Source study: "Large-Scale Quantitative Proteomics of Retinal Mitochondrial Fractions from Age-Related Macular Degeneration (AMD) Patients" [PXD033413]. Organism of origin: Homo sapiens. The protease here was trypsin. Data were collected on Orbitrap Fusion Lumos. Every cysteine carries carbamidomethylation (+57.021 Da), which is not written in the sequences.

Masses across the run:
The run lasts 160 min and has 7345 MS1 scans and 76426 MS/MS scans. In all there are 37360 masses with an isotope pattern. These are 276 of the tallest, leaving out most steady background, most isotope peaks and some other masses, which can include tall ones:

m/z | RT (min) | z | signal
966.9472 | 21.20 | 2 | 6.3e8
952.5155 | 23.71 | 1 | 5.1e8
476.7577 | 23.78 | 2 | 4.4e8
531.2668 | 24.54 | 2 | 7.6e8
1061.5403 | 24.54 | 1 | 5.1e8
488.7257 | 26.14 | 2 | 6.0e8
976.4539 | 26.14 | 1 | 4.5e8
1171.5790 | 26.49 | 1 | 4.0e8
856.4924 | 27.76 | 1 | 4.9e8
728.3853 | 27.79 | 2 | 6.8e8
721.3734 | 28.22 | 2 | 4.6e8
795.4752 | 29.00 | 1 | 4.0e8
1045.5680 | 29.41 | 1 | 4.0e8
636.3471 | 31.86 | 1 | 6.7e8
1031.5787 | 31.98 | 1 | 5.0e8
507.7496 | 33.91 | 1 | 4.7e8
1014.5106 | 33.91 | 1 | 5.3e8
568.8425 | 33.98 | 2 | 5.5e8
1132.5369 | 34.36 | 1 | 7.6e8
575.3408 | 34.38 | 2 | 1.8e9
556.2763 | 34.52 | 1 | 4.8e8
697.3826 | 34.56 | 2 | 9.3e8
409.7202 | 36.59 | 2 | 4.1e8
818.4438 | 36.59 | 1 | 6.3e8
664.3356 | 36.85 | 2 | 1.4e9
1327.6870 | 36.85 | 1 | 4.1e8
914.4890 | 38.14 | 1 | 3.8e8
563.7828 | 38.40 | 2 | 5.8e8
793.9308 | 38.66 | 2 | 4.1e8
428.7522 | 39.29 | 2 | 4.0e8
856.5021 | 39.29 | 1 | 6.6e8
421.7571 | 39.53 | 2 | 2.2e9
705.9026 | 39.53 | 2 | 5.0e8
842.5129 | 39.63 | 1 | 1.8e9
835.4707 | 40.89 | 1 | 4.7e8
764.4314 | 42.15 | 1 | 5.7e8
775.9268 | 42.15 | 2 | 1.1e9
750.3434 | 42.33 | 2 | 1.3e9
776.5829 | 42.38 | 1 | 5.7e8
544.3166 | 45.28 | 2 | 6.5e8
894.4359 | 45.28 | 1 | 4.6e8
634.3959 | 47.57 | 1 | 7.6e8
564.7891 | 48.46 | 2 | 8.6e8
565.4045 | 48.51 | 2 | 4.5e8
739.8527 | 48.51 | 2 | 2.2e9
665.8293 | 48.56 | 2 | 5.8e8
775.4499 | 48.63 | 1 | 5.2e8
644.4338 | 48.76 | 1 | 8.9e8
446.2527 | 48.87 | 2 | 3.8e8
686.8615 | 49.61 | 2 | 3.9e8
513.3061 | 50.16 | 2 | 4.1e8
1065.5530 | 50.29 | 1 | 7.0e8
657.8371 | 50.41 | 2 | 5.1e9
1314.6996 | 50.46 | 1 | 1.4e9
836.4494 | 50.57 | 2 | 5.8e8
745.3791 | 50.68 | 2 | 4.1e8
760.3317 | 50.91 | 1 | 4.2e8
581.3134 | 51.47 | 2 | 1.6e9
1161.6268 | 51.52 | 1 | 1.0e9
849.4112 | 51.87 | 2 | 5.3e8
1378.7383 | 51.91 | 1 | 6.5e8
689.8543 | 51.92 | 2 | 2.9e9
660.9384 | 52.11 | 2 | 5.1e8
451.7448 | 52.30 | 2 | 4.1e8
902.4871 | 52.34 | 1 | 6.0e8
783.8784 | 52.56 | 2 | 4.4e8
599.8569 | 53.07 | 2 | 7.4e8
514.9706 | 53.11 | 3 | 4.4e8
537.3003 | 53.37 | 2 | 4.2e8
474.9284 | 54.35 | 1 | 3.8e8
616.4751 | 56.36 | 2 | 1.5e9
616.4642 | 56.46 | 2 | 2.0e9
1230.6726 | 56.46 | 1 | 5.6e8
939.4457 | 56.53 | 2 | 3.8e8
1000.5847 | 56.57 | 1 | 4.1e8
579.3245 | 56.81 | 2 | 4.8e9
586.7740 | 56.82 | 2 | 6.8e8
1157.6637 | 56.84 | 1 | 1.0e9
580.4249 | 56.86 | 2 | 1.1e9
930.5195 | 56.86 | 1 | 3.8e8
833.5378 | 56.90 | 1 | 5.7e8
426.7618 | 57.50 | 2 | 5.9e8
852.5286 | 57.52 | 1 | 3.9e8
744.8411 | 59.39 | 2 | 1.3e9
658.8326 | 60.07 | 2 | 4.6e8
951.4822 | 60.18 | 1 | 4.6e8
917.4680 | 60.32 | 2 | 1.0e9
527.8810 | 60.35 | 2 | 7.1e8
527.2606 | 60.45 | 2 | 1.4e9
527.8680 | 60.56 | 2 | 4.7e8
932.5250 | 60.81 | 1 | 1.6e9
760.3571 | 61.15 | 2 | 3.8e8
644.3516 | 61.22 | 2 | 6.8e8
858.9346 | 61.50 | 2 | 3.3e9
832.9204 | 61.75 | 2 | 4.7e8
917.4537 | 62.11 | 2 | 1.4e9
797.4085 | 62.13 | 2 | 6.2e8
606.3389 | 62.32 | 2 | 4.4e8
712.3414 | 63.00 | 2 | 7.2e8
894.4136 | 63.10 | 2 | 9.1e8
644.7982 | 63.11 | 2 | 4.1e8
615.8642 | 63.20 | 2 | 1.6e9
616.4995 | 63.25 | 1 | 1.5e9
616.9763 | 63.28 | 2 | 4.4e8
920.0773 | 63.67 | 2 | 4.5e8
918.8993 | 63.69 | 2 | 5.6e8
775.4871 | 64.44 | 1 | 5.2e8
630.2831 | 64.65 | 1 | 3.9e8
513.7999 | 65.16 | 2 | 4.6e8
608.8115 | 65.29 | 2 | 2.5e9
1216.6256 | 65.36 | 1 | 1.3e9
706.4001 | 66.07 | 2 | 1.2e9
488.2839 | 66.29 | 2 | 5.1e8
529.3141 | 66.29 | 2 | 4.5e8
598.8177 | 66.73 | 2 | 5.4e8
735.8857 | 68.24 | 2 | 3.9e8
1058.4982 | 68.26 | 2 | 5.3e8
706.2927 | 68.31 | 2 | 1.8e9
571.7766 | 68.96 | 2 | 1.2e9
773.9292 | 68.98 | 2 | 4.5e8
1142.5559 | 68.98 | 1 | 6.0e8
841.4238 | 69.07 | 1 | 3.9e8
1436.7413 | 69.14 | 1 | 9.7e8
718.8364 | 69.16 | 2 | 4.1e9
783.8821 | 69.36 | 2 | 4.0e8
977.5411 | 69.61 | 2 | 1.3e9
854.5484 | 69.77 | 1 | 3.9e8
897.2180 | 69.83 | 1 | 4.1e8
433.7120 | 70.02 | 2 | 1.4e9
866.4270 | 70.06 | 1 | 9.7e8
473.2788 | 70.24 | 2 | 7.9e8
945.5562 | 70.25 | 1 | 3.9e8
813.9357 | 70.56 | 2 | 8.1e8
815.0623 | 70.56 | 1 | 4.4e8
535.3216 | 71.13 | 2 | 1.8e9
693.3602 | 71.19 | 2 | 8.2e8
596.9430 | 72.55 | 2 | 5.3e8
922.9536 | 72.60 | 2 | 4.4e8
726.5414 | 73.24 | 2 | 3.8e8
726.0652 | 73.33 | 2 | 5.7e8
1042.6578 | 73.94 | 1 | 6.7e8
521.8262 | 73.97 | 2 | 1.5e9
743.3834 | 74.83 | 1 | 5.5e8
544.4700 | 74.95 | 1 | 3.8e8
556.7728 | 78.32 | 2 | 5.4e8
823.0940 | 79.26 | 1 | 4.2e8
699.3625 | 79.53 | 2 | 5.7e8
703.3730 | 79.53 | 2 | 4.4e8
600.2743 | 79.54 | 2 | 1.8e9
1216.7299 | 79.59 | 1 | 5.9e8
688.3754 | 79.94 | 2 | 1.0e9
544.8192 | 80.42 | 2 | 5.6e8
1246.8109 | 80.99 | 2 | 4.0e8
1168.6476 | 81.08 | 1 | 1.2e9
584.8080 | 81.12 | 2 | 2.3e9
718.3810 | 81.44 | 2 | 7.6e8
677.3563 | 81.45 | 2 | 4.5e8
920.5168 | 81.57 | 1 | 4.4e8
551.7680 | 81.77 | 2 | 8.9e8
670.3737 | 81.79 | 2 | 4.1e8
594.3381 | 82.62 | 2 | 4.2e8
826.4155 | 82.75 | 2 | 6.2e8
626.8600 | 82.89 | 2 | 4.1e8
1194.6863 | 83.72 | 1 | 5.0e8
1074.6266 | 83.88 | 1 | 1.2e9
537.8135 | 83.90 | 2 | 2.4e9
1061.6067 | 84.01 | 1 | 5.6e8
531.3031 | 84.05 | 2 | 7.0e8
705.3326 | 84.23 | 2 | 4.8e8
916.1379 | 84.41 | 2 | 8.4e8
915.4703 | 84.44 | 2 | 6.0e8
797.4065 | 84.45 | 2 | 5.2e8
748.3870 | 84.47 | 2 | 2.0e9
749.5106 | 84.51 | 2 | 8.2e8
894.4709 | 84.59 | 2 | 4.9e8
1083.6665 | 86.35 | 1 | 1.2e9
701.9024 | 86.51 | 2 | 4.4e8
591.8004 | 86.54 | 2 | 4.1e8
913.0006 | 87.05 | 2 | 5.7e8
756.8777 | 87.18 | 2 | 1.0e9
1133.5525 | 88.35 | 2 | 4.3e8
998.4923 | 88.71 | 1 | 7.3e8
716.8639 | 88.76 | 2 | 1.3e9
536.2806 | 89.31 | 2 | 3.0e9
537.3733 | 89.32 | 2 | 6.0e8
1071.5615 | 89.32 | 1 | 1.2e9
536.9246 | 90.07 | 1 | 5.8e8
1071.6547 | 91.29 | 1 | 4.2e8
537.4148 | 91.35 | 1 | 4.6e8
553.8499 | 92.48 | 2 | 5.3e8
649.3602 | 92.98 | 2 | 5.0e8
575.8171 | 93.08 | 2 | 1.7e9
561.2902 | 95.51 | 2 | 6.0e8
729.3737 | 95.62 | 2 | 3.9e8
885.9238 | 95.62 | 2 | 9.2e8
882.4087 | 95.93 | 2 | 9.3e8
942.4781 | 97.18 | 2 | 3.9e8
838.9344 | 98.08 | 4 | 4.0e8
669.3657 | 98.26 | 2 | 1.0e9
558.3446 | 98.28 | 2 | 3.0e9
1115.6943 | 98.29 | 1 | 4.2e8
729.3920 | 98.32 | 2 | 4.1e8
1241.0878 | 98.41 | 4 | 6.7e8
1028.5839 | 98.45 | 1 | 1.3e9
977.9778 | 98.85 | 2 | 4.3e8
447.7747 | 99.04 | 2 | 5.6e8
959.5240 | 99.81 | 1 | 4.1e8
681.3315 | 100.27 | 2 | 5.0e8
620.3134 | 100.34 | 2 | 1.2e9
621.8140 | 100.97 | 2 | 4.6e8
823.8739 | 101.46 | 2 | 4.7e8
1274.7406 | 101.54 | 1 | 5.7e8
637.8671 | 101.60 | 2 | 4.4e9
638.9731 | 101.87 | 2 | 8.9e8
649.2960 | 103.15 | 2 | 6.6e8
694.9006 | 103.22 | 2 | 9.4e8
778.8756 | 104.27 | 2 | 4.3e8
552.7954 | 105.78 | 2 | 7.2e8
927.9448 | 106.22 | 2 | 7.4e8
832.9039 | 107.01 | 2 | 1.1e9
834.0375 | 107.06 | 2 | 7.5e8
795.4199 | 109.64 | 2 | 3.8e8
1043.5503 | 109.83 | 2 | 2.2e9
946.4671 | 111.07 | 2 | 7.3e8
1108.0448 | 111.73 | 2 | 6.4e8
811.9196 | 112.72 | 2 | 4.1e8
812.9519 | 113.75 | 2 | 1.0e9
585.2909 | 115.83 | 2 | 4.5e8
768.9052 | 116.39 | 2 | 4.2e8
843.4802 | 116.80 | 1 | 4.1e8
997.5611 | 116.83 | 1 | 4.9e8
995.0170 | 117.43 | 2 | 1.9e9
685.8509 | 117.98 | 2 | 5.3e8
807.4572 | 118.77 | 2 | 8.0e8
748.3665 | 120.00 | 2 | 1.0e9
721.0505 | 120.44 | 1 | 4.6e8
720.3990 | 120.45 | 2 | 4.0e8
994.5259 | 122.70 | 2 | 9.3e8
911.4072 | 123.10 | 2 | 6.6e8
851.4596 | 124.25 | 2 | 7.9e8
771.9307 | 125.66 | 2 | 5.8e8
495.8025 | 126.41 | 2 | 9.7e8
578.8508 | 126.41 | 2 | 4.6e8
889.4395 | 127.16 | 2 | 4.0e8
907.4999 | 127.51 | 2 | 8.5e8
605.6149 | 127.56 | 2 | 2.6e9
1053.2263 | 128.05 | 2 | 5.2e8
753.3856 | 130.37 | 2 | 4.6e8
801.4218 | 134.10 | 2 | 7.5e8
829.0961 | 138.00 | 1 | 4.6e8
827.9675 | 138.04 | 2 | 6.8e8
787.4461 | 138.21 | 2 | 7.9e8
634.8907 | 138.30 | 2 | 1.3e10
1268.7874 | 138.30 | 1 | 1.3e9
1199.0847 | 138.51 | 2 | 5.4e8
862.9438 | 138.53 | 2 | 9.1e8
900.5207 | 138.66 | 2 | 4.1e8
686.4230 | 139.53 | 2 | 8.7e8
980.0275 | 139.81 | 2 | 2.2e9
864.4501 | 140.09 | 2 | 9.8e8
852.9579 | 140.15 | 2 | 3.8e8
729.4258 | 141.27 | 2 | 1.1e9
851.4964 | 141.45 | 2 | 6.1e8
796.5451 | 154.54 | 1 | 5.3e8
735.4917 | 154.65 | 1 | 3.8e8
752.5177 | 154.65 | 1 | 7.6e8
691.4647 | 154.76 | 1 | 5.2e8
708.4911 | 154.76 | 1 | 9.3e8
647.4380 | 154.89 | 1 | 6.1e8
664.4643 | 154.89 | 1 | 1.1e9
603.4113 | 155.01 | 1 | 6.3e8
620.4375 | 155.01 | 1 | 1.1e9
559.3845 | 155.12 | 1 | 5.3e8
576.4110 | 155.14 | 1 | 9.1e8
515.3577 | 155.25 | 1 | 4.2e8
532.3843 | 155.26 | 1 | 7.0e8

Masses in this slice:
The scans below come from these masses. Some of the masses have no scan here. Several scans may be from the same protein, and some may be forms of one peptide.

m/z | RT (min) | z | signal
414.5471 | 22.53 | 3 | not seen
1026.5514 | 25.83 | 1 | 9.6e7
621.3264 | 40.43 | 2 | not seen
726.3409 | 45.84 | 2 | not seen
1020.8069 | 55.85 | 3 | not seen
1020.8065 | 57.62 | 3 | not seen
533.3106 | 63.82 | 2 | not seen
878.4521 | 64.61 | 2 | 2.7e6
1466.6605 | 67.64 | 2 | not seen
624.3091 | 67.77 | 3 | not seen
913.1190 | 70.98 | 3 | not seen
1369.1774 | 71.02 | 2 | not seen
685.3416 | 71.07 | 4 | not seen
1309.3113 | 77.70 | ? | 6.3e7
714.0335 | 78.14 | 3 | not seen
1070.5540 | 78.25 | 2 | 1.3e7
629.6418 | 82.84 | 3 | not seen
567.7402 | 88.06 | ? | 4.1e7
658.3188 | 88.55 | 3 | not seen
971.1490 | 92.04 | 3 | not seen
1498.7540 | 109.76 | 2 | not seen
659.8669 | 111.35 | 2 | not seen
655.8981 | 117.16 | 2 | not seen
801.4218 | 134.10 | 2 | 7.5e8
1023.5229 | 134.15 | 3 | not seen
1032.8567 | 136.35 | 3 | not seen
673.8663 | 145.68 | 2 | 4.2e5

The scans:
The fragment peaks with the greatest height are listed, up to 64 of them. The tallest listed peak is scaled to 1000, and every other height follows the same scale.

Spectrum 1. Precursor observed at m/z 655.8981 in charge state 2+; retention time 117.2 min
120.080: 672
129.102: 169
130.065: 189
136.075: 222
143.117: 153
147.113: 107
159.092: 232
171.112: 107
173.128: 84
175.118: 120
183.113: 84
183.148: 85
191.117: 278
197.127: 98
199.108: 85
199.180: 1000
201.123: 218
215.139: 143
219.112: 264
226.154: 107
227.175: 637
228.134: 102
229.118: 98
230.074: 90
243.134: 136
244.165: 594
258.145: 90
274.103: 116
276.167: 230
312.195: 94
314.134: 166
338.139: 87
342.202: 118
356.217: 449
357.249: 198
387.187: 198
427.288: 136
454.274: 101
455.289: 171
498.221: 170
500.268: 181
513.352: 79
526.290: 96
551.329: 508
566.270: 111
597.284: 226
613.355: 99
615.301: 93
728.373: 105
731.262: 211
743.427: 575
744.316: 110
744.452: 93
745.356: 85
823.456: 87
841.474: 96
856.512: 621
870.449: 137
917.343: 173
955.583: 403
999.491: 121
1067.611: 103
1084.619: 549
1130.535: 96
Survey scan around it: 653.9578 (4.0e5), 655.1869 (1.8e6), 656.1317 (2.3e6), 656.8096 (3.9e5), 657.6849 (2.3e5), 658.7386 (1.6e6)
Fragment assignments: y1-H2O (129.10) | y1 (147.11) | internal-LS-CO (173.13) | internal-LS-H2O (183.11) | a2 (199.18) | internal-LS (201.12) | internal-LE-CO (215.14) | b2 (227.18) | internal-EV (229.12) | internal-LE (243.13) | y2 (244.17) | internal-LSG (258.15) | internal-SGE (274.10) | internal-LEV (342.20) | b3 (356.22) | y3 (357.25) | internal-LSGE (387.19) | a4 (427.29) | b4 (455.29) | y7 (743.43) | b8-H2O (823.46) | y8 (856.51) | y9 (955.58) | y10 (1084.62)
Likeliest peptide: LLEVLSGEILPK (confidence 0.90)
From: Spectrin beta chain, non-erythrocytic 2 (SPTBN2, O15020)
Likely also present: KPDCDDWESGLNAMECALHLEK, 4+, precursor 655.29. Ions: b2 (226.15) | b6 (731.26) | y7 (870.45) | b7 (917.34) | y8 (999.49) | y9 (1130.54)

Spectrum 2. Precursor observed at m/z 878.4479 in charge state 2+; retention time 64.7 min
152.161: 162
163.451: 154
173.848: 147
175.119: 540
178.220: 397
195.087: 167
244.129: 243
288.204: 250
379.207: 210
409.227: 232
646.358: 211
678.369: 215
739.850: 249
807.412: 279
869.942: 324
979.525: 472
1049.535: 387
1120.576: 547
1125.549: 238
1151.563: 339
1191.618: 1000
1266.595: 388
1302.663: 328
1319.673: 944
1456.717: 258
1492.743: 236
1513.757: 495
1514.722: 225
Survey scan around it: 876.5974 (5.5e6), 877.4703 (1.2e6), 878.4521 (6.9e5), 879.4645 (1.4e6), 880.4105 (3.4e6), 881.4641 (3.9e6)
Fragment assignments: y1 (175.12) | internal-GH (195.09) | y3 (379.21) | y5 (678.37) | y6 (807.41) | precursor-NH3(2+) (869.94) | y8 (1049.54) | y9 (1120.58) | y10 (1191.62) | y11-NH3 (1302.66) | y11 (1319.67) | y12 (1456.72) | y13 (1513.76)
Likeliest peptide: NKGHQAAEIEWLGFR (confidence 0.99)
From: Ermin (ERMN, Q8TAM6)

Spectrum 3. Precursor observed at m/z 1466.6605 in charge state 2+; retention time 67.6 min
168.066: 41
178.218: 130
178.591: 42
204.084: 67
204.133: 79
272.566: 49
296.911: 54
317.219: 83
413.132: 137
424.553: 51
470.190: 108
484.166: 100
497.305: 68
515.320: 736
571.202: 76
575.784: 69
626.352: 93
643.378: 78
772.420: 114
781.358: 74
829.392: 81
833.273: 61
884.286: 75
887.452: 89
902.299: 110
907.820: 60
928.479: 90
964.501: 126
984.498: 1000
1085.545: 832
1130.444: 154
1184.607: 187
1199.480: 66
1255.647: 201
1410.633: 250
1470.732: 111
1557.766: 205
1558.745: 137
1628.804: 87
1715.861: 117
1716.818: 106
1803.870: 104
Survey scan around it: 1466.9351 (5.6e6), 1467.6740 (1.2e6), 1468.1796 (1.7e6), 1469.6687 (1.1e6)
Fragment assignments: y2 (204.13) | y3 (317.22) | b4-H2O (413.13) | internal-PDEQ (470.19) | b5-H2O (484.17) | y5-H2O (497.31) | y5 (515.32) | b6-H2O (571.20) | y6-NH3 (626.35) | y6 (643.38) | y7 (772.42) | b8 (833.27) | y8 (887.45) | b9-H2O (902.30) | y9 (984.50) | y10 (1085.55) | b11 (1130.44) | y11 (1184.61) | b12-H2O (1199.48) | y12 (1255.65) | y14 (1470.73) | y15 (1557.77) | y16 (1628.80) | y17 (1715.86)
Likeliest peptide: EEGDASEDSPLSSASSQAVTPDEQPTLGK (confidence 0.99)
From: Ermin (ERMN, Q8TAM6)

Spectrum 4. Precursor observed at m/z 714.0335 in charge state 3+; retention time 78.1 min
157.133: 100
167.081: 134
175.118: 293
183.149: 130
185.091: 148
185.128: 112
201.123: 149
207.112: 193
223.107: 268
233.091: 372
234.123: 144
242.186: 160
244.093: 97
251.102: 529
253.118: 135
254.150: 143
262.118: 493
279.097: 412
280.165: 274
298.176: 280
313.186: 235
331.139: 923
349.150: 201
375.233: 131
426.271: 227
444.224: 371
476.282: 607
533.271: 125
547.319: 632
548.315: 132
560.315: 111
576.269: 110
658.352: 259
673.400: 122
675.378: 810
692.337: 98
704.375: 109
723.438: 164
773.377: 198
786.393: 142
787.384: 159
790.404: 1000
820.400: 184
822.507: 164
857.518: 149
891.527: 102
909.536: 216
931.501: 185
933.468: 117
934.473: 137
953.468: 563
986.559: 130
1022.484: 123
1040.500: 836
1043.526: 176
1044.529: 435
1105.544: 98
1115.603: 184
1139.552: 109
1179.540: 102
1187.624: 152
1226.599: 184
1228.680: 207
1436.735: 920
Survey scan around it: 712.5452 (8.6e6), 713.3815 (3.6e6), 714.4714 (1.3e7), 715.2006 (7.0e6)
Fragment assignments: internal-PS-H2O (167.08) | y1 (175.12) | internal-PS (185.09) | internal-SL (201.12) | internal-LK (242.19) | internal-DQ (244.09) | a2 (251.10) | b2 (279.10) | internal-PSL-H2O (280.17) | internal-PSL (298.18) | y3 (375.23) | internal-PSLK (426.27) | y4 (476.28) | y5 (547.32) | b5 (576.27) | y6-NH3 (658.35) | y6 (675.38) | y7-NH3 (773.38) | y7 (790.40) | y17(2+) (931.50) | y8 (953.47) | y9-H2O (1022.48) | y9 (1040.50) | b11 (1187.62) | y11 (1226.60) | y13 (1436.74)
Likeliest peptide: YDPSLKPLSVSYDQATSLR (confidence 0.99)
From: Carbonic anhydrase 2 (CA2, P00918)
Likely also present: AKLEEAILGSIGAR, 2+, precursor 714.41. Ions: y6 (560.32) | y7 (673.40) | y9 (857.52) | y10 (986.56) | y11 (1115.60) | y12 (1228.68)

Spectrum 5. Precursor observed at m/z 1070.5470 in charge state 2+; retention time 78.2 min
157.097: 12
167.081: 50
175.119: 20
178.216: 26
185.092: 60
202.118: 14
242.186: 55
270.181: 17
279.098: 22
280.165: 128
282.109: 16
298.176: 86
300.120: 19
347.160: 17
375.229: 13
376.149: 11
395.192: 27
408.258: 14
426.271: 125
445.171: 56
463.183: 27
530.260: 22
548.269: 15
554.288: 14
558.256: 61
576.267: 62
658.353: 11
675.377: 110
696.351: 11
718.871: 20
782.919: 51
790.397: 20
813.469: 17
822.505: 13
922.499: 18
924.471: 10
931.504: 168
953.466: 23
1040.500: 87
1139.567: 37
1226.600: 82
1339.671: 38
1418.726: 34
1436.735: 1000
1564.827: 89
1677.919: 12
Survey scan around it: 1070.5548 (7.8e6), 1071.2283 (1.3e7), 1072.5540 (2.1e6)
The same neutral mass as scan 4, in a different charge state and at about the same time. Recurring here: scan 4's y1, y6, y7, y8, y9, y11, y13 and y17(2+).
Fragment assignments: internal-PS-CO (157.10) | internal-PS-H2O (167.08) | y1 (175.12) | internal-PS (185.09) | internal-LK (242.19) | b2 (279.10) | internal-PSL-H2O (280.17) | internal-DPS-H2O (282.11) | internal-PSL (298.18) | internal-DPS (300.12) | b3 (376.15) | internal-PSLK (426.27) | b4-H2O (445.17) | b4 (463.18) | a5 (548.27) | b5-H2O (558.26) | b5 (576.27) | y6-NH3 (658.35) | y6 (675.38) | y13(2+) (718.87) | y14(2+) (782.92) | y7 (790.40) | y17-H2O(2+) (922.50) | y17(2+) (931.50) | y8 (953.47) | y9 (1040.50) | y10 (1139.57) | y11 (1226.60) | y12 (1339.67) | y13-H2O (1418.73) | y13 (1436.74) | y14 (1564.83) | y15 (1677.92)
Likeliest peptide: YDPSLKPLSVSYDQATSLR (confidence 0.99)
From: Carbonic anhydrase 2 (CA2, P00918)

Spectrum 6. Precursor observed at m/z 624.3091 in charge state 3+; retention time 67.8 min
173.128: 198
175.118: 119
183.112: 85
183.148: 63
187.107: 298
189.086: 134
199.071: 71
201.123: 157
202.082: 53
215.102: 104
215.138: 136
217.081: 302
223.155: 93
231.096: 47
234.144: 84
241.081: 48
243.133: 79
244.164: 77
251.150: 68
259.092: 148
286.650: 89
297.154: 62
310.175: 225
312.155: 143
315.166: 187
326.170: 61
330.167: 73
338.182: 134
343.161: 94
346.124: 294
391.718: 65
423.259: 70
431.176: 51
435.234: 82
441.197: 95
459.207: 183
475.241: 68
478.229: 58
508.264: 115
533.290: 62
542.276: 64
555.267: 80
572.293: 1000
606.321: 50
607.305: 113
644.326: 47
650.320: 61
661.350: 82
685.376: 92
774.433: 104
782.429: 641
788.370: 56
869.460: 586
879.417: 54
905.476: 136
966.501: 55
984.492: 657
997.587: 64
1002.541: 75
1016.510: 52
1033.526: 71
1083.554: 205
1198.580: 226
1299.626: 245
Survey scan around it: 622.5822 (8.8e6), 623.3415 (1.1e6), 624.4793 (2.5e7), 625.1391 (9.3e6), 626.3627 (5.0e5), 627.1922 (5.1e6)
Fragment assignments: a2 (173.13) | y1 (175.12) | b2-H2O (183.11) | internal-SE-CO (189.09) | internal-SE-H2O (199.07) | b2 (201.12) | internal-LT (215.14) | internal-SE (217.08) | internal-EE-CO (231.10) | internal-EE-H2O (241.08) | internal-EL (243.13) | internal-EE (259.09) | y4(2+) (286.65) | b3-H2O (312.16) | b3 (330.17) | y2 (338.18) | internal-SEE (346.12) | y6(2+) (391.72) | internal-TDVD (431.18) | y7(2+) (435.23) | b4-H2O (441.20) | b4 (459.21) | y3 (475.24) | y9(2+) (542.28) | y4-NH3 (555.27) | b5 (572.29) | y11(2+) (650.32) | y5 (685.38) | y6 (782.43) | b7 (788.37) | y7 (869.46) | y15(2+) (879.42) | y8 (984.49) | y9 (1083.55) | y10 (1198.58) | b12 (1299.63)
Likeliest peptide: ISEELTDVDSPLPHYR (confidence 0.99)
From: Ermin (ERMN, Q8TAM6)
Likely also present: DVQMLQDAISK, 2+, precursor 624.32. Ions: b2 (215.10) | y2 (234.14) | b3 (343.16) | y5 (533.29) | y6 (661.35) | y7 (774.43) | y8 (905.48) | y9 (1033.53)

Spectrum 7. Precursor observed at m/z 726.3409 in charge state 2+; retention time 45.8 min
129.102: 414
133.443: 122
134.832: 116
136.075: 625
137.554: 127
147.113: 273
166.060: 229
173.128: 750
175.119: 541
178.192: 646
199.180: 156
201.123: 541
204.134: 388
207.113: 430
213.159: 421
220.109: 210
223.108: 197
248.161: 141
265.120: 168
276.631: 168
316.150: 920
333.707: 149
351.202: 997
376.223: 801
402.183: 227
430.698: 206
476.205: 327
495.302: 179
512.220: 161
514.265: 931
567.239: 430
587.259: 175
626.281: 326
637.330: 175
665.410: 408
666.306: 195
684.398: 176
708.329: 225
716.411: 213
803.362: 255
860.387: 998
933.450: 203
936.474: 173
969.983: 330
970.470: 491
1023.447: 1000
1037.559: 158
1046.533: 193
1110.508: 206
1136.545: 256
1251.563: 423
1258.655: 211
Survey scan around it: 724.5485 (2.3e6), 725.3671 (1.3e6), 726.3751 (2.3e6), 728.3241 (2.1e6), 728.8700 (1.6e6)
Fragment assignments: immonium Y (136.08) | a2 (173.13) | y1 (175.12) | b2 (201.12) | b3 (316.15) | y6(2+) (402.18) | y7(2+) (430.70) | y8(2+) (512.22) | y4 (567.24) | y10(2+) (626.28) | y5 (666.31) | y6 (803.36) | y7 (860.39) | y8 (1023.45) | y9 (1136.55) | y10 (1251.56)
Likeliest peptide: TVDIYGHVTCMR (confidence 0.99)
From: Receptor-type tyrosine-protein phosphatase F (PTPRF, P10586)

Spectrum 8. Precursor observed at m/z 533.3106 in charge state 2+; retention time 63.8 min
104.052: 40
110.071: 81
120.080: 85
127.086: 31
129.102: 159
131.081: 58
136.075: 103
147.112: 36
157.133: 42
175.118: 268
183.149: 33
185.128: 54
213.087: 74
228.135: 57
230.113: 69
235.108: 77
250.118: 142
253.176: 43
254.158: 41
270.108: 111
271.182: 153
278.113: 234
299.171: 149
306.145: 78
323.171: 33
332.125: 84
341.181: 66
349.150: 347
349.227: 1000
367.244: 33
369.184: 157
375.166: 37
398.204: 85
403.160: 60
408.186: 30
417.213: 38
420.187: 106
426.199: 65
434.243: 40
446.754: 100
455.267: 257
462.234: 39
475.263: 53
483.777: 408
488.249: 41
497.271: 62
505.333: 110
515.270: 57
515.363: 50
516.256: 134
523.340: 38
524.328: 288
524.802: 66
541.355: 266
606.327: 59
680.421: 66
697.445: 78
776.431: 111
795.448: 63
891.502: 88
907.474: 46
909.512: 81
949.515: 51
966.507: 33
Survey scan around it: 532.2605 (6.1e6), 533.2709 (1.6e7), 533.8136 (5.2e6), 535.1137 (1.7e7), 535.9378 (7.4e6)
Fragment assignments: a2 (129.10) | y1 (175.12) | internal-PD (213.09) | internal-GPD (270.11) | y6(2+) (349.23) | internal-PLR (367.24) | a5 (398.20) | b5-H2O (408.19) | b5 (426.20) | y8-NH3(2+) (446.75) | y8(2+) (455.27) | y9-NH3(2+) (475.26) | y9(2+) (483.78) | y4-NH3 (524.33) | precursor-NH3(2+) (524.80) | y4 (541.36) | y6-NH3 (680.42) | y6 (697.45) | y7-NH3 (795.45) | b9 (891.50) | y9-NH3 (949.52)
Likeliest peptide: VGPDGVPLRR (confidence 0.99)
From: Glutathione peroxidase 1 (GPX1, P07203)

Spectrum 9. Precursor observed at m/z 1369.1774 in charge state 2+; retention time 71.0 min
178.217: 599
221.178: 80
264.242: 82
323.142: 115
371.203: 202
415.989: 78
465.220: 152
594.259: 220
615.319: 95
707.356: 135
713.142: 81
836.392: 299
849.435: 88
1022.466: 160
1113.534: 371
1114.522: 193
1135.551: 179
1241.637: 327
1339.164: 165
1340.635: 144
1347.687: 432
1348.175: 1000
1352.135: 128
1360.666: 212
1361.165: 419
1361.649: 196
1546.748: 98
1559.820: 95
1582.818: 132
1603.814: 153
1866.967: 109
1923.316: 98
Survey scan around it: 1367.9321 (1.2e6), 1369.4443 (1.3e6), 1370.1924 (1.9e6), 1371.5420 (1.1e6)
Fragment assignments: b3 (323.14) | y3 (371.20) | b5 (465.22) | b6 (594.26) | y5 (615.32) | b7 (707.36) | b8 (836.39) | y15-H2O(2+) (849.44) | b9 (1022.47) | y10 (1114.52) | b10 (1135.55) | precursor-NH3(2+) (1360.67) | precursor-NH3(2+) M+1 (1361.17)
Likeliest peptide: GHQAAEIEWLGFRKPSQ[+0.9840]ADMLHSK (confidence 0.70); alternatively GHQAAEIEWLGFRKPSQADMLHSK selected as M+1 (confidence 0.20)
The 1 Da shift has two readings: isotope or deamidation.
From: Ermin (ERMN, Q8TAM6)

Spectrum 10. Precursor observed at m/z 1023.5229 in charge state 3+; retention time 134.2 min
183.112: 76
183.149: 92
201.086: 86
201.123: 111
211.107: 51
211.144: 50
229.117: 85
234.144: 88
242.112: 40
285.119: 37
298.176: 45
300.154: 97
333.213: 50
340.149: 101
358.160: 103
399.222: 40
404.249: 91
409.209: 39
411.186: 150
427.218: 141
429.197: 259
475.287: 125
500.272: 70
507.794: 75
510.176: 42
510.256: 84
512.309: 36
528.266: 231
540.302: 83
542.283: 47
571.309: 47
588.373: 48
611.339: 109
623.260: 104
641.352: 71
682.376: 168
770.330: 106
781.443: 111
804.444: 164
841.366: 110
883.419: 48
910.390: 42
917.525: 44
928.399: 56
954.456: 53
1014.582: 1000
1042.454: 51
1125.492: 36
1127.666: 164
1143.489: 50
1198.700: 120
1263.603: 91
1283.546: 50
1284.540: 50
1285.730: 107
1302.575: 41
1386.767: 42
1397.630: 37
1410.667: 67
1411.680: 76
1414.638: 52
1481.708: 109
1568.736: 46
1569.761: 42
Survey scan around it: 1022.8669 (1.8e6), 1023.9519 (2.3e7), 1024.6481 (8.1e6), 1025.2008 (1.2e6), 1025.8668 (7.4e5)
Fragment assignments: internal-IP-CO (183.15) | internal-EA (201.09) | a2 (201.12) | b2-H2O (211.11) | internal-IP (211.14) | b2 (229.12) | y2 (234.14) | internal-PIS (298.18) | internal-VEA (300.15) | y3 (333.21) | b3-H2O (340.15) | b3 (358.16) | internal-VEAV (399.22) | y4 (404.25) | b4-H2O (411.19) | internal-PISE (427.22) | b4 (429.20) | y5 (475.29) | a5 (500.27) | y10(2+) (507.79) | internal-PDHC (510.18) | b5-H2O (510.26) | b5 (528.27) | internal-PISEI (540.30) | y6 (588.37) | internal-PISEIA (611.34) | internal-PDHCI (623.26) | b6 (641.35) | internal-PDHCIF (770.33) | y8 (804.44) | b16-H2O(2+) (883.42) | y9 (917.53) | y10 (1014.58) | y11 (1127.67) | y12 (1198.70) | b11 (1263.60) | y13 (1285.73) | b12 (1410.67) | b12 M+1 (1411.68) | b13 (1481.71) | b14 (1568.74)
Likeliest peptide: EVEAVIPDHCIFASNTSALPISEIAAVSK (confidence 0.99)
From: Trifunctional enzyme subunit alpha, mitochondrial (HADHA, P40939)

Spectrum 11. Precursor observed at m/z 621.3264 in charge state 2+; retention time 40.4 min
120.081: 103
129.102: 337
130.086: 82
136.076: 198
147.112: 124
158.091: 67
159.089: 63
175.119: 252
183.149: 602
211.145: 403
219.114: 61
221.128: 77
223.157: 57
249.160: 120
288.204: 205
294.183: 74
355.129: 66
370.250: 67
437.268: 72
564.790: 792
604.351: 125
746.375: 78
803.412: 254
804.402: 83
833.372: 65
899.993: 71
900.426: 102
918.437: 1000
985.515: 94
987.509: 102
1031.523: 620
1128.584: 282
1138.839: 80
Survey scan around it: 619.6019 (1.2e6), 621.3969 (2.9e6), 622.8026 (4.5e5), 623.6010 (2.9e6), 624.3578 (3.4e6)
Fragment assignments: y1-NH3 (158.09) | y1 (175.12) | a2 (183.15) | b2 (211.15) | y2 (288.20) | y10(2+) (564.79) | y6 (746.38) | y7 (803.41) | y8-H2O (900.43) | y8 (918.44) | y9 (1031.52) | y10 (1128.58)
Likeliest peptide: IPLS[+27.9949]GSNQEIR (confidence 0.90)
From: Ermin (ERMN, Q8TAM6)

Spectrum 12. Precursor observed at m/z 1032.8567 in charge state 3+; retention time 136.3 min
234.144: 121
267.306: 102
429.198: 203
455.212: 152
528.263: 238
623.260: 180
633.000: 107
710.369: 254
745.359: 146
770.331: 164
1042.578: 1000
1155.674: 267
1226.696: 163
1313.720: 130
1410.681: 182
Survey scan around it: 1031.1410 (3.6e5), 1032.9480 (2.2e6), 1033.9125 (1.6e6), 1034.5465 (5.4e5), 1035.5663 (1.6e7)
Fragment assignments: y2 (234.14) | b4 (429.20) | internal-PIS[+27.9949]E (455.21) | b5 (528.26) | internal-PDHCI (623.26) | internal-PDHCIF (770.33) | y10 (1042.58) | y11 (1155.67) | y12 (1226.70) | y13 (1313.72) | b12 (1410.68)
Likeliest peptide: EVEAVIPDHCIFASNTSALPIS[+27.9949]EIAAVSK (confidence 0.30)
From: Trifunctional enzyme subunit alpha, mitochondrial (HADHA, P40939), if the peptide is right

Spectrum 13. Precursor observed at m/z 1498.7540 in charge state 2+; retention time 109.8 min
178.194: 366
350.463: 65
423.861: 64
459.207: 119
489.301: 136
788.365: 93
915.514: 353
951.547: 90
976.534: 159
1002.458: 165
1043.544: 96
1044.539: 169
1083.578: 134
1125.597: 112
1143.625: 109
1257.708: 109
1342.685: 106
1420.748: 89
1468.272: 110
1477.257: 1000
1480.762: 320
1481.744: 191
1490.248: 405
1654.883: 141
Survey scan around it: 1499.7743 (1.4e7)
Fragment assignments: b4 (459.21) | y5 (489.30) | b7 (788.37) | y9 (915.51) | b9 (1002.46) | y11 (1143.63)
Likeliest peptide: ISEELTDVDSPLPHYRVEPSLEGALTK selected as M+1 (confidence 0.90)
From: Ermin (ERMN, Q8TAM6)

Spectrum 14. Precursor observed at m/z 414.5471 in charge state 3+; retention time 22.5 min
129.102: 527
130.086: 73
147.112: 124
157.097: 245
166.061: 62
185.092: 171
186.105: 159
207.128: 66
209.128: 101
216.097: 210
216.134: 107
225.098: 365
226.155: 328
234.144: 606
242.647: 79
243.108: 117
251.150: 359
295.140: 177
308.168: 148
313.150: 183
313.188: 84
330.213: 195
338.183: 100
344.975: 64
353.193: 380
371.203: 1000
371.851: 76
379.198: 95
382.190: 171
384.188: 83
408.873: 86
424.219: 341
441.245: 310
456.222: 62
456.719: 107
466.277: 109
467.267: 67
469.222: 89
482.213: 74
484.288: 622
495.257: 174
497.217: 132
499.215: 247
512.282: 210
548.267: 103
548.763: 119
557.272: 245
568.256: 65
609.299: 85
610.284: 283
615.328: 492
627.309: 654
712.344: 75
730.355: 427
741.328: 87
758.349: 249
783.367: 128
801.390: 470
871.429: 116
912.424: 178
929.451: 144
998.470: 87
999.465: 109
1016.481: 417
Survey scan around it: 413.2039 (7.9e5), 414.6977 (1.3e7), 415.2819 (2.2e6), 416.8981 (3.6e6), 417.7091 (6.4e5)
Fragment assignments: y1-H2O (129.10) | y1-NH3 (130.09) | y1 (147.11) | b3(2+) (157.10) | internal-PS (185.09) | y3(2+) (186.11) | b2-NH3 (209.13) | internal-SQ (216.10) | y2-H2O (216.13) | internal-HS (225.10) | b2 (226.16) | y2 (234.14) | y4(2+) (242.65) | internal-LH (251.15) | internal-PSQ-H2O (295.14) | y5(2+) (308.17) | internal-PSQ (313.15) | b3 (313.19) | internal-LHS (338.18) | y3-H2O (353.19) | y3 (371.20) | y10(3+) (371.85) | internal-MLH (382.19) | internal-PSQA (384.19) | precursor-NH3(3+) (408.87) | b4-NH3 (424.22) | b4 (441.25) | y8-H2O(2+) (456.22) | y8-NH3(2+) (456.72) | y4-H2O (466.28) | internal-MLHS (469.22) | y4 (484.29) | b5-NH3 (495.26) | internal-DMLH (497.22) | internal-PSQAD (499.22) | b5 (512.28) | b10(2+) (548.27) | y10-NH3(2+) (548.76) | y10(2+) (557.27) | b6-H2O (609.30) | b6-NH3 (610.28) | y5 (615.33) | b6 (627.31) | y6-H2O (712.34) | y6 (730.36) | b7-NH3 (741.33) | b7 (758.35) | y7 (801.39) | b8 (871.43) | y8-NH3 (912.42) | y8 (929.45) | y9-H2O (998.47) | y9-H2O M+1 (999.47) | y9 (1016.48)
Likeliest peptide: KPSQADMLHSK (confidence 0.99)
From: Ermin (ERMN, Q8TAM6)

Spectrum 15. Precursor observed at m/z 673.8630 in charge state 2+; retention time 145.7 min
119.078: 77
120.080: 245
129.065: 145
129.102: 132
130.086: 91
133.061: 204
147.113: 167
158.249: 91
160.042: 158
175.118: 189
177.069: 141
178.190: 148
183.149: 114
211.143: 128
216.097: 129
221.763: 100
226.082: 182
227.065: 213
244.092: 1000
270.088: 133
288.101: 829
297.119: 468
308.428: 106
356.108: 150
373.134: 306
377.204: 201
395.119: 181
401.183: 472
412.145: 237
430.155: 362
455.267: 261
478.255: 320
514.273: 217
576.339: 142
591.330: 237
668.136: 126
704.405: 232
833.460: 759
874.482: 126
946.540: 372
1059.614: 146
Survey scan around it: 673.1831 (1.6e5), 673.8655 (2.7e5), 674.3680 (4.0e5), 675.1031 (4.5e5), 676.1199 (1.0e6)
Fragment assignments: y1-H2O (129.10) | y1-NH3 (130.09) | y1 (147.11) | b1 (160.04) | b2-H2O (270.09) | b2 (288.10) | y3 (377.20) | b3 (401.18) | y4 (478.26) | b4 (514.27) | y5 (591.33) | y6 (704.41) | y7 (833.46) | y8 (946.54) | y9 (1059.61)
Likeliest peptide: [+27.9949]-MQLLEIITTEK (confidence 0.90)
From: Trifunctional enzyme subunit alpha, mitochondrial (HADHA, P40939)

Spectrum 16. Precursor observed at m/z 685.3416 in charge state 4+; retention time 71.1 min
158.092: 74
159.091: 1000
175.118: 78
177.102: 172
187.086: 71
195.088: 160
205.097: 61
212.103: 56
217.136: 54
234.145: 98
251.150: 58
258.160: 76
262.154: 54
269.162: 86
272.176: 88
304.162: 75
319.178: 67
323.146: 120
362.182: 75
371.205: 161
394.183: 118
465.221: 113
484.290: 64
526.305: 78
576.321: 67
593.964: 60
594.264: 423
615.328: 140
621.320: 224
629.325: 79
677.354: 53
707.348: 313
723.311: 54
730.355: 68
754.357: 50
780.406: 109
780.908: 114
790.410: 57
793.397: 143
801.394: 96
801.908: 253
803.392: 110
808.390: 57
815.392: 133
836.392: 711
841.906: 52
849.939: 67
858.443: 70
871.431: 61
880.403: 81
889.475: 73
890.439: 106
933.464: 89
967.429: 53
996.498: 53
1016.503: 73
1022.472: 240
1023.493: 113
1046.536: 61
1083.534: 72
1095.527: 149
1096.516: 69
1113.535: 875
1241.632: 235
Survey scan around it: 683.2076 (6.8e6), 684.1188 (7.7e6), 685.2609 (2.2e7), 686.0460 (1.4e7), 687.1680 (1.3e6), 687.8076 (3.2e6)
Fragment assignments: immonium W (159.09) | y3-H2O(2+) (177.10) | b2 (195.09) | internal-GF (205.10) | y2 (234.15) | internal-LH (251.15) | b3 (323.15) | y3 (371.21) | b4 (394.18) | b5 (465.22) | y4 (484.29) | b6 (594.26) | y5 (615.33) | b7 (707.35) | y6 (730.36) | y14-NH3(2+) (793.40) | y7 (801.39) | y14(2+) (801.91) | b8 (836.39) | y15-NH3(2+) (849.94) | y15(2+) (858.44) | b9 (1022.47) | y10-H2O (1096.52)
Likeliest peptide: GHQAAEIEWLGFRKPSQ[+0.9840]ADMLHSK selected as M+1 (confidence 0.85); alternatively GHQAAEIEWLGFRKPSQADMLHSK selected as M+2 (confidence 0.05)
The 1 Da shift has two readings: isotope or deamidation.
From: Ermin (ERMN, Q8TAM6)

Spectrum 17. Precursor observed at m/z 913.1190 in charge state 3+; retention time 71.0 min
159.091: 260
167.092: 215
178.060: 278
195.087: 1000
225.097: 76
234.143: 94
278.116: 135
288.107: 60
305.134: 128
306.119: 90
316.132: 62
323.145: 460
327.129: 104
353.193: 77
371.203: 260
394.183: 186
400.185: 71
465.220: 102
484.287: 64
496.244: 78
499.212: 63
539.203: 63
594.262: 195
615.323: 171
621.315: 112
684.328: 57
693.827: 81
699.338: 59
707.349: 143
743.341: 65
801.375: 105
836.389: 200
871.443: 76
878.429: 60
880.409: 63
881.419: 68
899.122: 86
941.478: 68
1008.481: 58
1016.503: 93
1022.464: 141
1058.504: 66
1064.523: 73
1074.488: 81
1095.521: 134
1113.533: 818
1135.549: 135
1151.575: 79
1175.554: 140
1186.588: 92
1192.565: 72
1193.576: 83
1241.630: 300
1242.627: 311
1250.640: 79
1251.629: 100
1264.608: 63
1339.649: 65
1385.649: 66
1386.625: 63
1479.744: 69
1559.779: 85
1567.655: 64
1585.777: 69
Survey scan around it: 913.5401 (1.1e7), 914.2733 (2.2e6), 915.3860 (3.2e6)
Fragment assignments: immonium W (159.09) | a2 (167.09) | b2 (195.09) | internal-HS (225.10) | y2 (234.14) | b3-H2O (305.13) | b3-NH3 (306.12) | b3 (323.15) | y3-H2O (353.19) | y3 (371.20) | b4 (394.18) | internal-QAAE (400.19) | b5 (465.22) | y4 (484.29) | internal-PSQAD (499.21) | b6 (594.26) | y5 (615.32) | y11(2+) (621.32) | b7 (707.35) | b8 (836.39) | b9 (1022.46) | y10-H2O (1095.52) | y10 (1113.53) | b10 (1135.55) | b11-NH3 (1175.55) | b11 (1192.57) | b11 M+1 (1193.58) | y11 (1241.63) | y11 M+1 (1242.63) | b12 (1339.65)
Likeliest peptide: GHQAAEIEWLGFRKPSQADMLHSK selected as M+1 (confidence 0.80); alternatively GHQAAEIEWLGFRKPSQ[+0.9840]ADMLHSK (confidence 0.05)
The 1 Da shift has two readings: isotope or deamidation.
From: Ermin (ERMN, Q8TAM6)

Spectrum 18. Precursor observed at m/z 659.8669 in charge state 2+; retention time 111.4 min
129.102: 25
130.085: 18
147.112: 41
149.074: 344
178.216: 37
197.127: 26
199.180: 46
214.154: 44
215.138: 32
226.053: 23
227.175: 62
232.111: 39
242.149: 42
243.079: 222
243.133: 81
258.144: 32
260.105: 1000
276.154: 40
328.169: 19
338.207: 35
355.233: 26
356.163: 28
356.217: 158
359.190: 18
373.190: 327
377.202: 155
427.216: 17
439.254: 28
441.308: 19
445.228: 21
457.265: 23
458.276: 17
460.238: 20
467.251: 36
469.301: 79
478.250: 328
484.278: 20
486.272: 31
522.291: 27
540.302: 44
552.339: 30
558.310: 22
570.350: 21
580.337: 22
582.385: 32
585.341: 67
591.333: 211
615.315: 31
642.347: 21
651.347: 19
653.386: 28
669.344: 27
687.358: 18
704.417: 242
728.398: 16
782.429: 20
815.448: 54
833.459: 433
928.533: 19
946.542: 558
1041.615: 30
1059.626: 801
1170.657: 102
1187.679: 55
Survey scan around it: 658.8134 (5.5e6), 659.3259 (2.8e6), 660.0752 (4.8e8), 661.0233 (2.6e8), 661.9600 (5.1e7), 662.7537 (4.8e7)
Against scan 15, this peptide measures about 27.99 Da lighter. Shared peaks include scan 15's y1, y3, y4, y5, y6, y7, y8 and y9. Moved by the same mass: that scan's b2 to 260.11, b3 to 373.19, b4 to 486.27.
Fragment assignments: y1-H2O (129.10) | y1-NH3 (130.09) | y1 (147.11) | internal-IT-H2O (197.13) | internal-LL-CO (199.18) | internal-QL-CO (214.15) | internal-IT (215.14) | internal-LL (227.18) | a2 (232.11) | internal-QL (242.15) | b2-NH3 (243.08) | internal-LE (243.13) | y2-H2O (258.14) | b2 (260.11) | y2 (276.15) | internal-LLE-H2O (338.21) | internal-QLL (355.23) | b3-NH3 (356.16) | internal-LLE (356.22) | y3-H2O (359.19) | b3 (373.19) | y3 (377.20) | internal-ITTE (445.23) | internal-EIIT (457.27) | a4 (458.28) | y4-H2O (460.24) | internal-LLEI (469.30) | y4 (478.25) | internal-QLLE (484.28) | b4 (486.27) | y10-H2O(2+) (585.34) | y5 (591.33) | b5 (615.32) | precursor-NH3(2+) (651.35) | y6 (704.42) | b6 (728.40) | y7-H2O (815.45) | y7 (833.46) | y8-H2O (928.53) | y8 (946.54) | y9-H2O (1041.62) | y9 (1059.63) | y10-NH3 (1170.66) | y10 (1187.68)
Likeliest peptide: MQLLEIITTEK (confidence 0.99)
From: Trifunctional enzyme subunit alpha, mitochondrial (HADHA, P40939)

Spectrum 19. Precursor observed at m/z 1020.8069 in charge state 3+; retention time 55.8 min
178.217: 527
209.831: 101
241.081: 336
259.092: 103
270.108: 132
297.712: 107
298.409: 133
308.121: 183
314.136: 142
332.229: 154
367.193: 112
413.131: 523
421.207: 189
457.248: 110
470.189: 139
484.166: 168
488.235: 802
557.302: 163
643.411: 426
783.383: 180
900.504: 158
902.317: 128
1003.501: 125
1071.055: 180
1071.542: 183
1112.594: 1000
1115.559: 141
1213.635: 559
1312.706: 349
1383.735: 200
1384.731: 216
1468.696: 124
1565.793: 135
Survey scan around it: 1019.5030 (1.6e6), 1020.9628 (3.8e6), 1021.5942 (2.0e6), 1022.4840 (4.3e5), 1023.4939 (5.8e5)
Against scan 3, the neutral mass is about 128.09 Da heavier. Moved by the same mass: that scan's y2 to 332.23 (y3 here), y5 to 643.41 (y6 here), y7 to 900.50 (y8 here), y9 to 1112.59 (y10 here), y10 to 1213.64 (y11 here).
Fragment assignments: b2-H2O (241.08) | b2 (259.09) | internal-TPD (314.14) | y3 (332.23) | b4-H2O (413.13) | internal-PDEQ (470.19) | b5-H2O (484.17) | y6 (643.41) | y8 (900.50) | y21(2+) (1071.06) | y10 (1112.59) | y11 (1213.64) | y12 (1312.71) | y13 (1383.74) | y13 M+1 (1384.73)
Likeliest peptide: EEGDASEDSPLSSASSQAVTPDEQPTLGKK (confidence 0.90)
From: Ermin (ERMN, Q8TAM6)

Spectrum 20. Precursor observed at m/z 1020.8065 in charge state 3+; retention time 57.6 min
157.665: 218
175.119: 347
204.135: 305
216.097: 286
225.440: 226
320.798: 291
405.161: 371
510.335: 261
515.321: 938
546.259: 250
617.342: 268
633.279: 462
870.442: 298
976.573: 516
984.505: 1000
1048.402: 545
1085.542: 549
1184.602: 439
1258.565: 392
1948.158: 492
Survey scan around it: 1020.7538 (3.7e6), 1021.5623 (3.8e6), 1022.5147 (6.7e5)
Relative to scan 3, the neutral mass is about 128.09 Da heavier. Recurring here: scan 3's y2, y5, y9, y10 and y11.
Fragment assignments: y2 (204.14) | internal-SQ (216.10) | y5 (515.32) | y9 (984.51) | b10 (1048.40) | y10 (1085.54) | y11 (1184.60) | b12 (1258.57)
Likeliest peptide: KEEGDASEDSPLSSASSQAVTPDEQPTLGK (confidence 0.60)
From: Ermin (ERMN, Q8TAM6), if the peptide is right

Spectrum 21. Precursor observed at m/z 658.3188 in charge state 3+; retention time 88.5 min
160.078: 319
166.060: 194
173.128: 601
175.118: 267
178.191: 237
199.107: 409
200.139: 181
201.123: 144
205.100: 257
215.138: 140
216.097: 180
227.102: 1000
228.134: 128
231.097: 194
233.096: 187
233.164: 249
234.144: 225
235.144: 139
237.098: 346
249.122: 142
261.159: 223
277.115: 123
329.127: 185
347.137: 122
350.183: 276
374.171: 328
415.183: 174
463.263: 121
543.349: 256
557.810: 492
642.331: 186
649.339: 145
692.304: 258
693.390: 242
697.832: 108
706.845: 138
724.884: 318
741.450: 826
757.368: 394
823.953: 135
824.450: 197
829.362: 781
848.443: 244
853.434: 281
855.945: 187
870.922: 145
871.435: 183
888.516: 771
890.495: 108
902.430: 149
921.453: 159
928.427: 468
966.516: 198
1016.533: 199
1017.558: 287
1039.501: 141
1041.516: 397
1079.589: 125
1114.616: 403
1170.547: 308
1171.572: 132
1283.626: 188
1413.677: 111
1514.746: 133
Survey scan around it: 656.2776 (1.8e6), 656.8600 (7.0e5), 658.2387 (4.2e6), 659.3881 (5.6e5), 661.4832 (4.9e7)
Fragment assignments: y1 (175.12) | a2 (205.10) | b2 (233.10) | b3-H2O (329.13) | b3 (347.14) | y6(2+) (415.18) | y10(2+) (642.33) | y5 (692.30) | y11-H2O(2+) (697.83) | y11(2+) (706.85) | y12(2+) (757.37) | y6 (829.36) | y14(2+) (870.92) | y15(2+) (921.45) | y7 (928.43) | y8 (1041.52) | y9 (1170.55) | y10 (1283.63)
Likeliest peptide: MTNLTELELVHCDLER (confidence 0.99)
From: Volume-regulated anion channel subunit LRRC8C (LRRC8C, Q8TDW0)
Likely also present: TVPEFPTPLVSK, 2+, precursor 657.87. Ions: b2 (201.12) | y2 (234.14) | y5 (543.35) | y7 (741.45) | y8 (888.52) | y9 (1017.56) | y10 (1114.62)

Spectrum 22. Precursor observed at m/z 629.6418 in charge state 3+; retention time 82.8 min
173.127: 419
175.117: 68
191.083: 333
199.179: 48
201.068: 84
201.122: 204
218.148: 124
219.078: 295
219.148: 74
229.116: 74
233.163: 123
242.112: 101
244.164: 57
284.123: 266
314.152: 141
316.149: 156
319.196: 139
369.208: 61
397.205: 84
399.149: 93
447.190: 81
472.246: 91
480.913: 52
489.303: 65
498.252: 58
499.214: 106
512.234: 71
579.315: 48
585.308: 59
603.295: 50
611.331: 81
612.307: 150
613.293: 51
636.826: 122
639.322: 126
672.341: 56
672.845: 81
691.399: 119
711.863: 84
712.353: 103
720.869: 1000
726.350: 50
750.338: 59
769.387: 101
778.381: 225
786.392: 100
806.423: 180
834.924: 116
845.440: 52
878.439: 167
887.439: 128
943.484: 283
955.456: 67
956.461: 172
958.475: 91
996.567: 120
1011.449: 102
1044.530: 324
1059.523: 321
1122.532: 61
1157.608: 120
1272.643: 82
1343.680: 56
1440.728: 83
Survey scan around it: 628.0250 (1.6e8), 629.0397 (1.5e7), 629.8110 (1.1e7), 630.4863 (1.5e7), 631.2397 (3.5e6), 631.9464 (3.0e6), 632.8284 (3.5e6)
Fragment assignments: a2 (191.08) | b2-H2O (201.07) | y2-NH3 (201.12) | y2 (218.15) | b2 (219.08) | internal-LD (229.12) | internal-DPA (284.12) | b3-H2O (314.15) | internal-SLD (316.15) | y3 (319.20) | internal-LDPA (397.21) | internal-DPAD (399.15) | b4 (447.19) | y9(2+) (472.25) | y5 (489.30) | internal-PADLT (498.25) | y11(2+) (579.32) | y12(2+) (636.83) | y13(2+) (672.34) | y13(2+) M+1 (672.85) | y7 (691.40) | y14-H2O(2+) (711.86) | y14-NH3(2+) (712.35) | y14(2+) (720.87) | y15(2+) (778.38) | y8 (806.42) | y16(2+) (834.92) | y17(2+) (878.44) | y9 (943.48) | y10 (1044.53) | y11 (1157.61) | y12 (1272.64) | y13 (1343.68) | y14 (1440.73)
Likeliest peptide: MSLDPADLTHDTTGLTAK (confidence 0.99)
From: Neudesin (NENF, Q9UMX5)

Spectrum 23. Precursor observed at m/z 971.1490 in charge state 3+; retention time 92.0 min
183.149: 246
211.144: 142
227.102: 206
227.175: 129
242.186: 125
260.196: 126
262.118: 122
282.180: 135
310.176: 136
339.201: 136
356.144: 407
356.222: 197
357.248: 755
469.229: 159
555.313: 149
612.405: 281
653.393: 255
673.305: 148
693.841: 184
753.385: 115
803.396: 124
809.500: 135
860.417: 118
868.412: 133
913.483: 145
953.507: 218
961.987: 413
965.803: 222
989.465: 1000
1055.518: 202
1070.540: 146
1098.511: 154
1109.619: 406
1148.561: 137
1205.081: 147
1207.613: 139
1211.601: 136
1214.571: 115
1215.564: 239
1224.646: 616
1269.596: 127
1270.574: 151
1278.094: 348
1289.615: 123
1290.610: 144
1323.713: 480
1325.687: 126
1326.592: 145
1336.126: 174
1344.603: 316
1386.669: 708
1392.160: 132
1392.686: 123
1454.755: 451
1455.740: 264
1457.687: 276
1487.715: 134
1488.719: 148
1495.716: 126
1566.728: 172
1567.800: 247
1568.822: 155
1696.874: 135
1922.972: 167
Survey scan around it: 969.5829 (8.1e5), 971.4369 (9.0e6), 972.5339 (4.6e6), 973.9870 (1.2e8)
Fragment assignments: internal-PL-CO (183.15) | internal-PL (211.14) | internal-EP (227.10) | b2 (242.19) | y2 (260.20) | internal-NF (262.12) | b3-NH3 (339.20) | internal-EPE (356.14) | y3 (357.25) | internal-PEEL (469.23) | y9(2+) (555.31) | y6 (653.39) | b7 (803.40) | y7 (809.50) | b8 (860.42) | y16(2+) (961.99) | b9 (989.47) | y9 (1109.62) | y21(2+) (1205.08) | y10-NH3 (1207.61) | b11 (1215.56) | y10 (1224.65) | b22-NH3(2+) (1269.60) | b22(2+) (1278.09) | y11 (1323.71) | b12-H2O (1326.59) | b12 (1344.60) | y24(2+) (1392.16) | y12 (1454.76) | b13 (1457.69) | y14 (1696.87) | y16 (1922.97)
Likeliest peptide: KLNFNGEGEPEELMVDNWRPAQPLK (confidence 0.99)
From: Carbonic anhydrase 2 (CA2, P00918)

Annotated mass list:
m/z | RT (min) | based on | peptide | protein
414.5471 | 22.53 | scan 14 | KPSQADMLHSK | ERMN
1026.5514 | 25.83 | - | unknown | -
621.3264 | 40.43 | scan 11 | IPLS[+27.9949]GSNQEIR | ERMN
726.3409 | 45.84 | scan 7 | TVDIYGHVTCMR | PTPRF
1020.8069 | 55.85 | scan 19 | EEGDASEDSPLSSASSQAVTPDEQPTLGKK | ERMN
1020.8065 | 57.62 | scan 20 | KEEGDASEDSPLSSASSQAVTPDEQPTLGK (uncertain) | ERMN, if the peptide is right
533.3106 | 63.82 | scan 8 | VGPDGVPLRR | GPX1
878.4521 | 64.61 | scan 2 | NKGHQAAEIEWLGFR | ERMN
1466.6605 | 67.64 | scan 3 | EEGDASEDSPLSSASSQAVTPDEQPTLGK | ERMN
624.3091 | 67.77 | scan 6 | ISEELTDVDSPLPHYR | ERMN
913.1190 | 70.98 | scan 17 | GHQAAEIEWLGFRKPSQADMLHSK selected as M+1 (uncertain) | ERMN
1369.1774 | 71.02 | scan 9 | GHQAAEIEWLGFRKPSQ[+0.9840]ADMLHSK (uncertain) | ERMN
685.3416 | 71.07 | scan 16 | GHQAAEIEWLGFRKPSQ[+0.9840]ADMLHSK selected as M+1 | ERMN
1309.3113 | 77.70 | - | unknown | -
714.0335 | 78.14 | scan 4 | YDPSLKPLSVSYDQATSLR | CA2
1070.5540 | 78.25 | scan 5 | YDPSLKPLSVSYDQATSLR | CA2
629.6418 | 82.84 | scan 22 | MSLDPADLTHDTTGLTAK | NENF
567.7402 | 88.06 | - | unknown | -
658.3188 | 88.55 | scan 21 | MTNLTELELVHCDLER | LRRC8C
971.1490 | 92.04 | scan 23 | KLNFNGEGEPEELMVDNWRPAQPLK | CA2
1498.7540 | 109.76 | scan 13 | ISEELTDVDSPLPHYRVEPSLEGALTK selected as M+1 | ERMN
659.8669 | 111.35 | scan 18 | MQLLEIITTEK | HADHA
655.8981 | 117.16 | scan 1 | LLEVLSGEILPK | SPTBN2
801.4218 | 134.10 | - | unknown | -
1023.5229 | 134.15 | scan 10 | EVEAVIPDHCIFASNTSALPISEIAAVSK | HADHA
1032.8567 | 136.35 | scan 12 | EVEAVIPDHCIFASNTSALPIS[+27.9949]EIAAVSK (only a guess) | HADHA, if the peptide is right
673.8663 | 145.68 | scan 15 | [+27.9949]-MQLLEIITTEK | HADHA

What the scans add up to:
- Scans 2, 3, 6, 9, 11, 13, 14, 16, 17 and 19: 8 peptides of Ermin (ERMN, Q8TAM6). These scans cover residues 29-55, 118-128, 149-174 and 218-247 of its 284 residues. Scan 20 may belong here too.
- Scans 4, 5 and 23: 2 peptides of Carbonic anhydrase 2 (CA2, P00918). These scans cover residues 40-58 and 227-251 of its 260 residues.
- Scans 10, 15 and 18: 2 peptides of Trifunctional enzyme subunit alpha, mitochondrial (HADHA, P40939). These scans cover residues 461-489 and 506-516 of its 763 residues. Scan 12 may belong here too.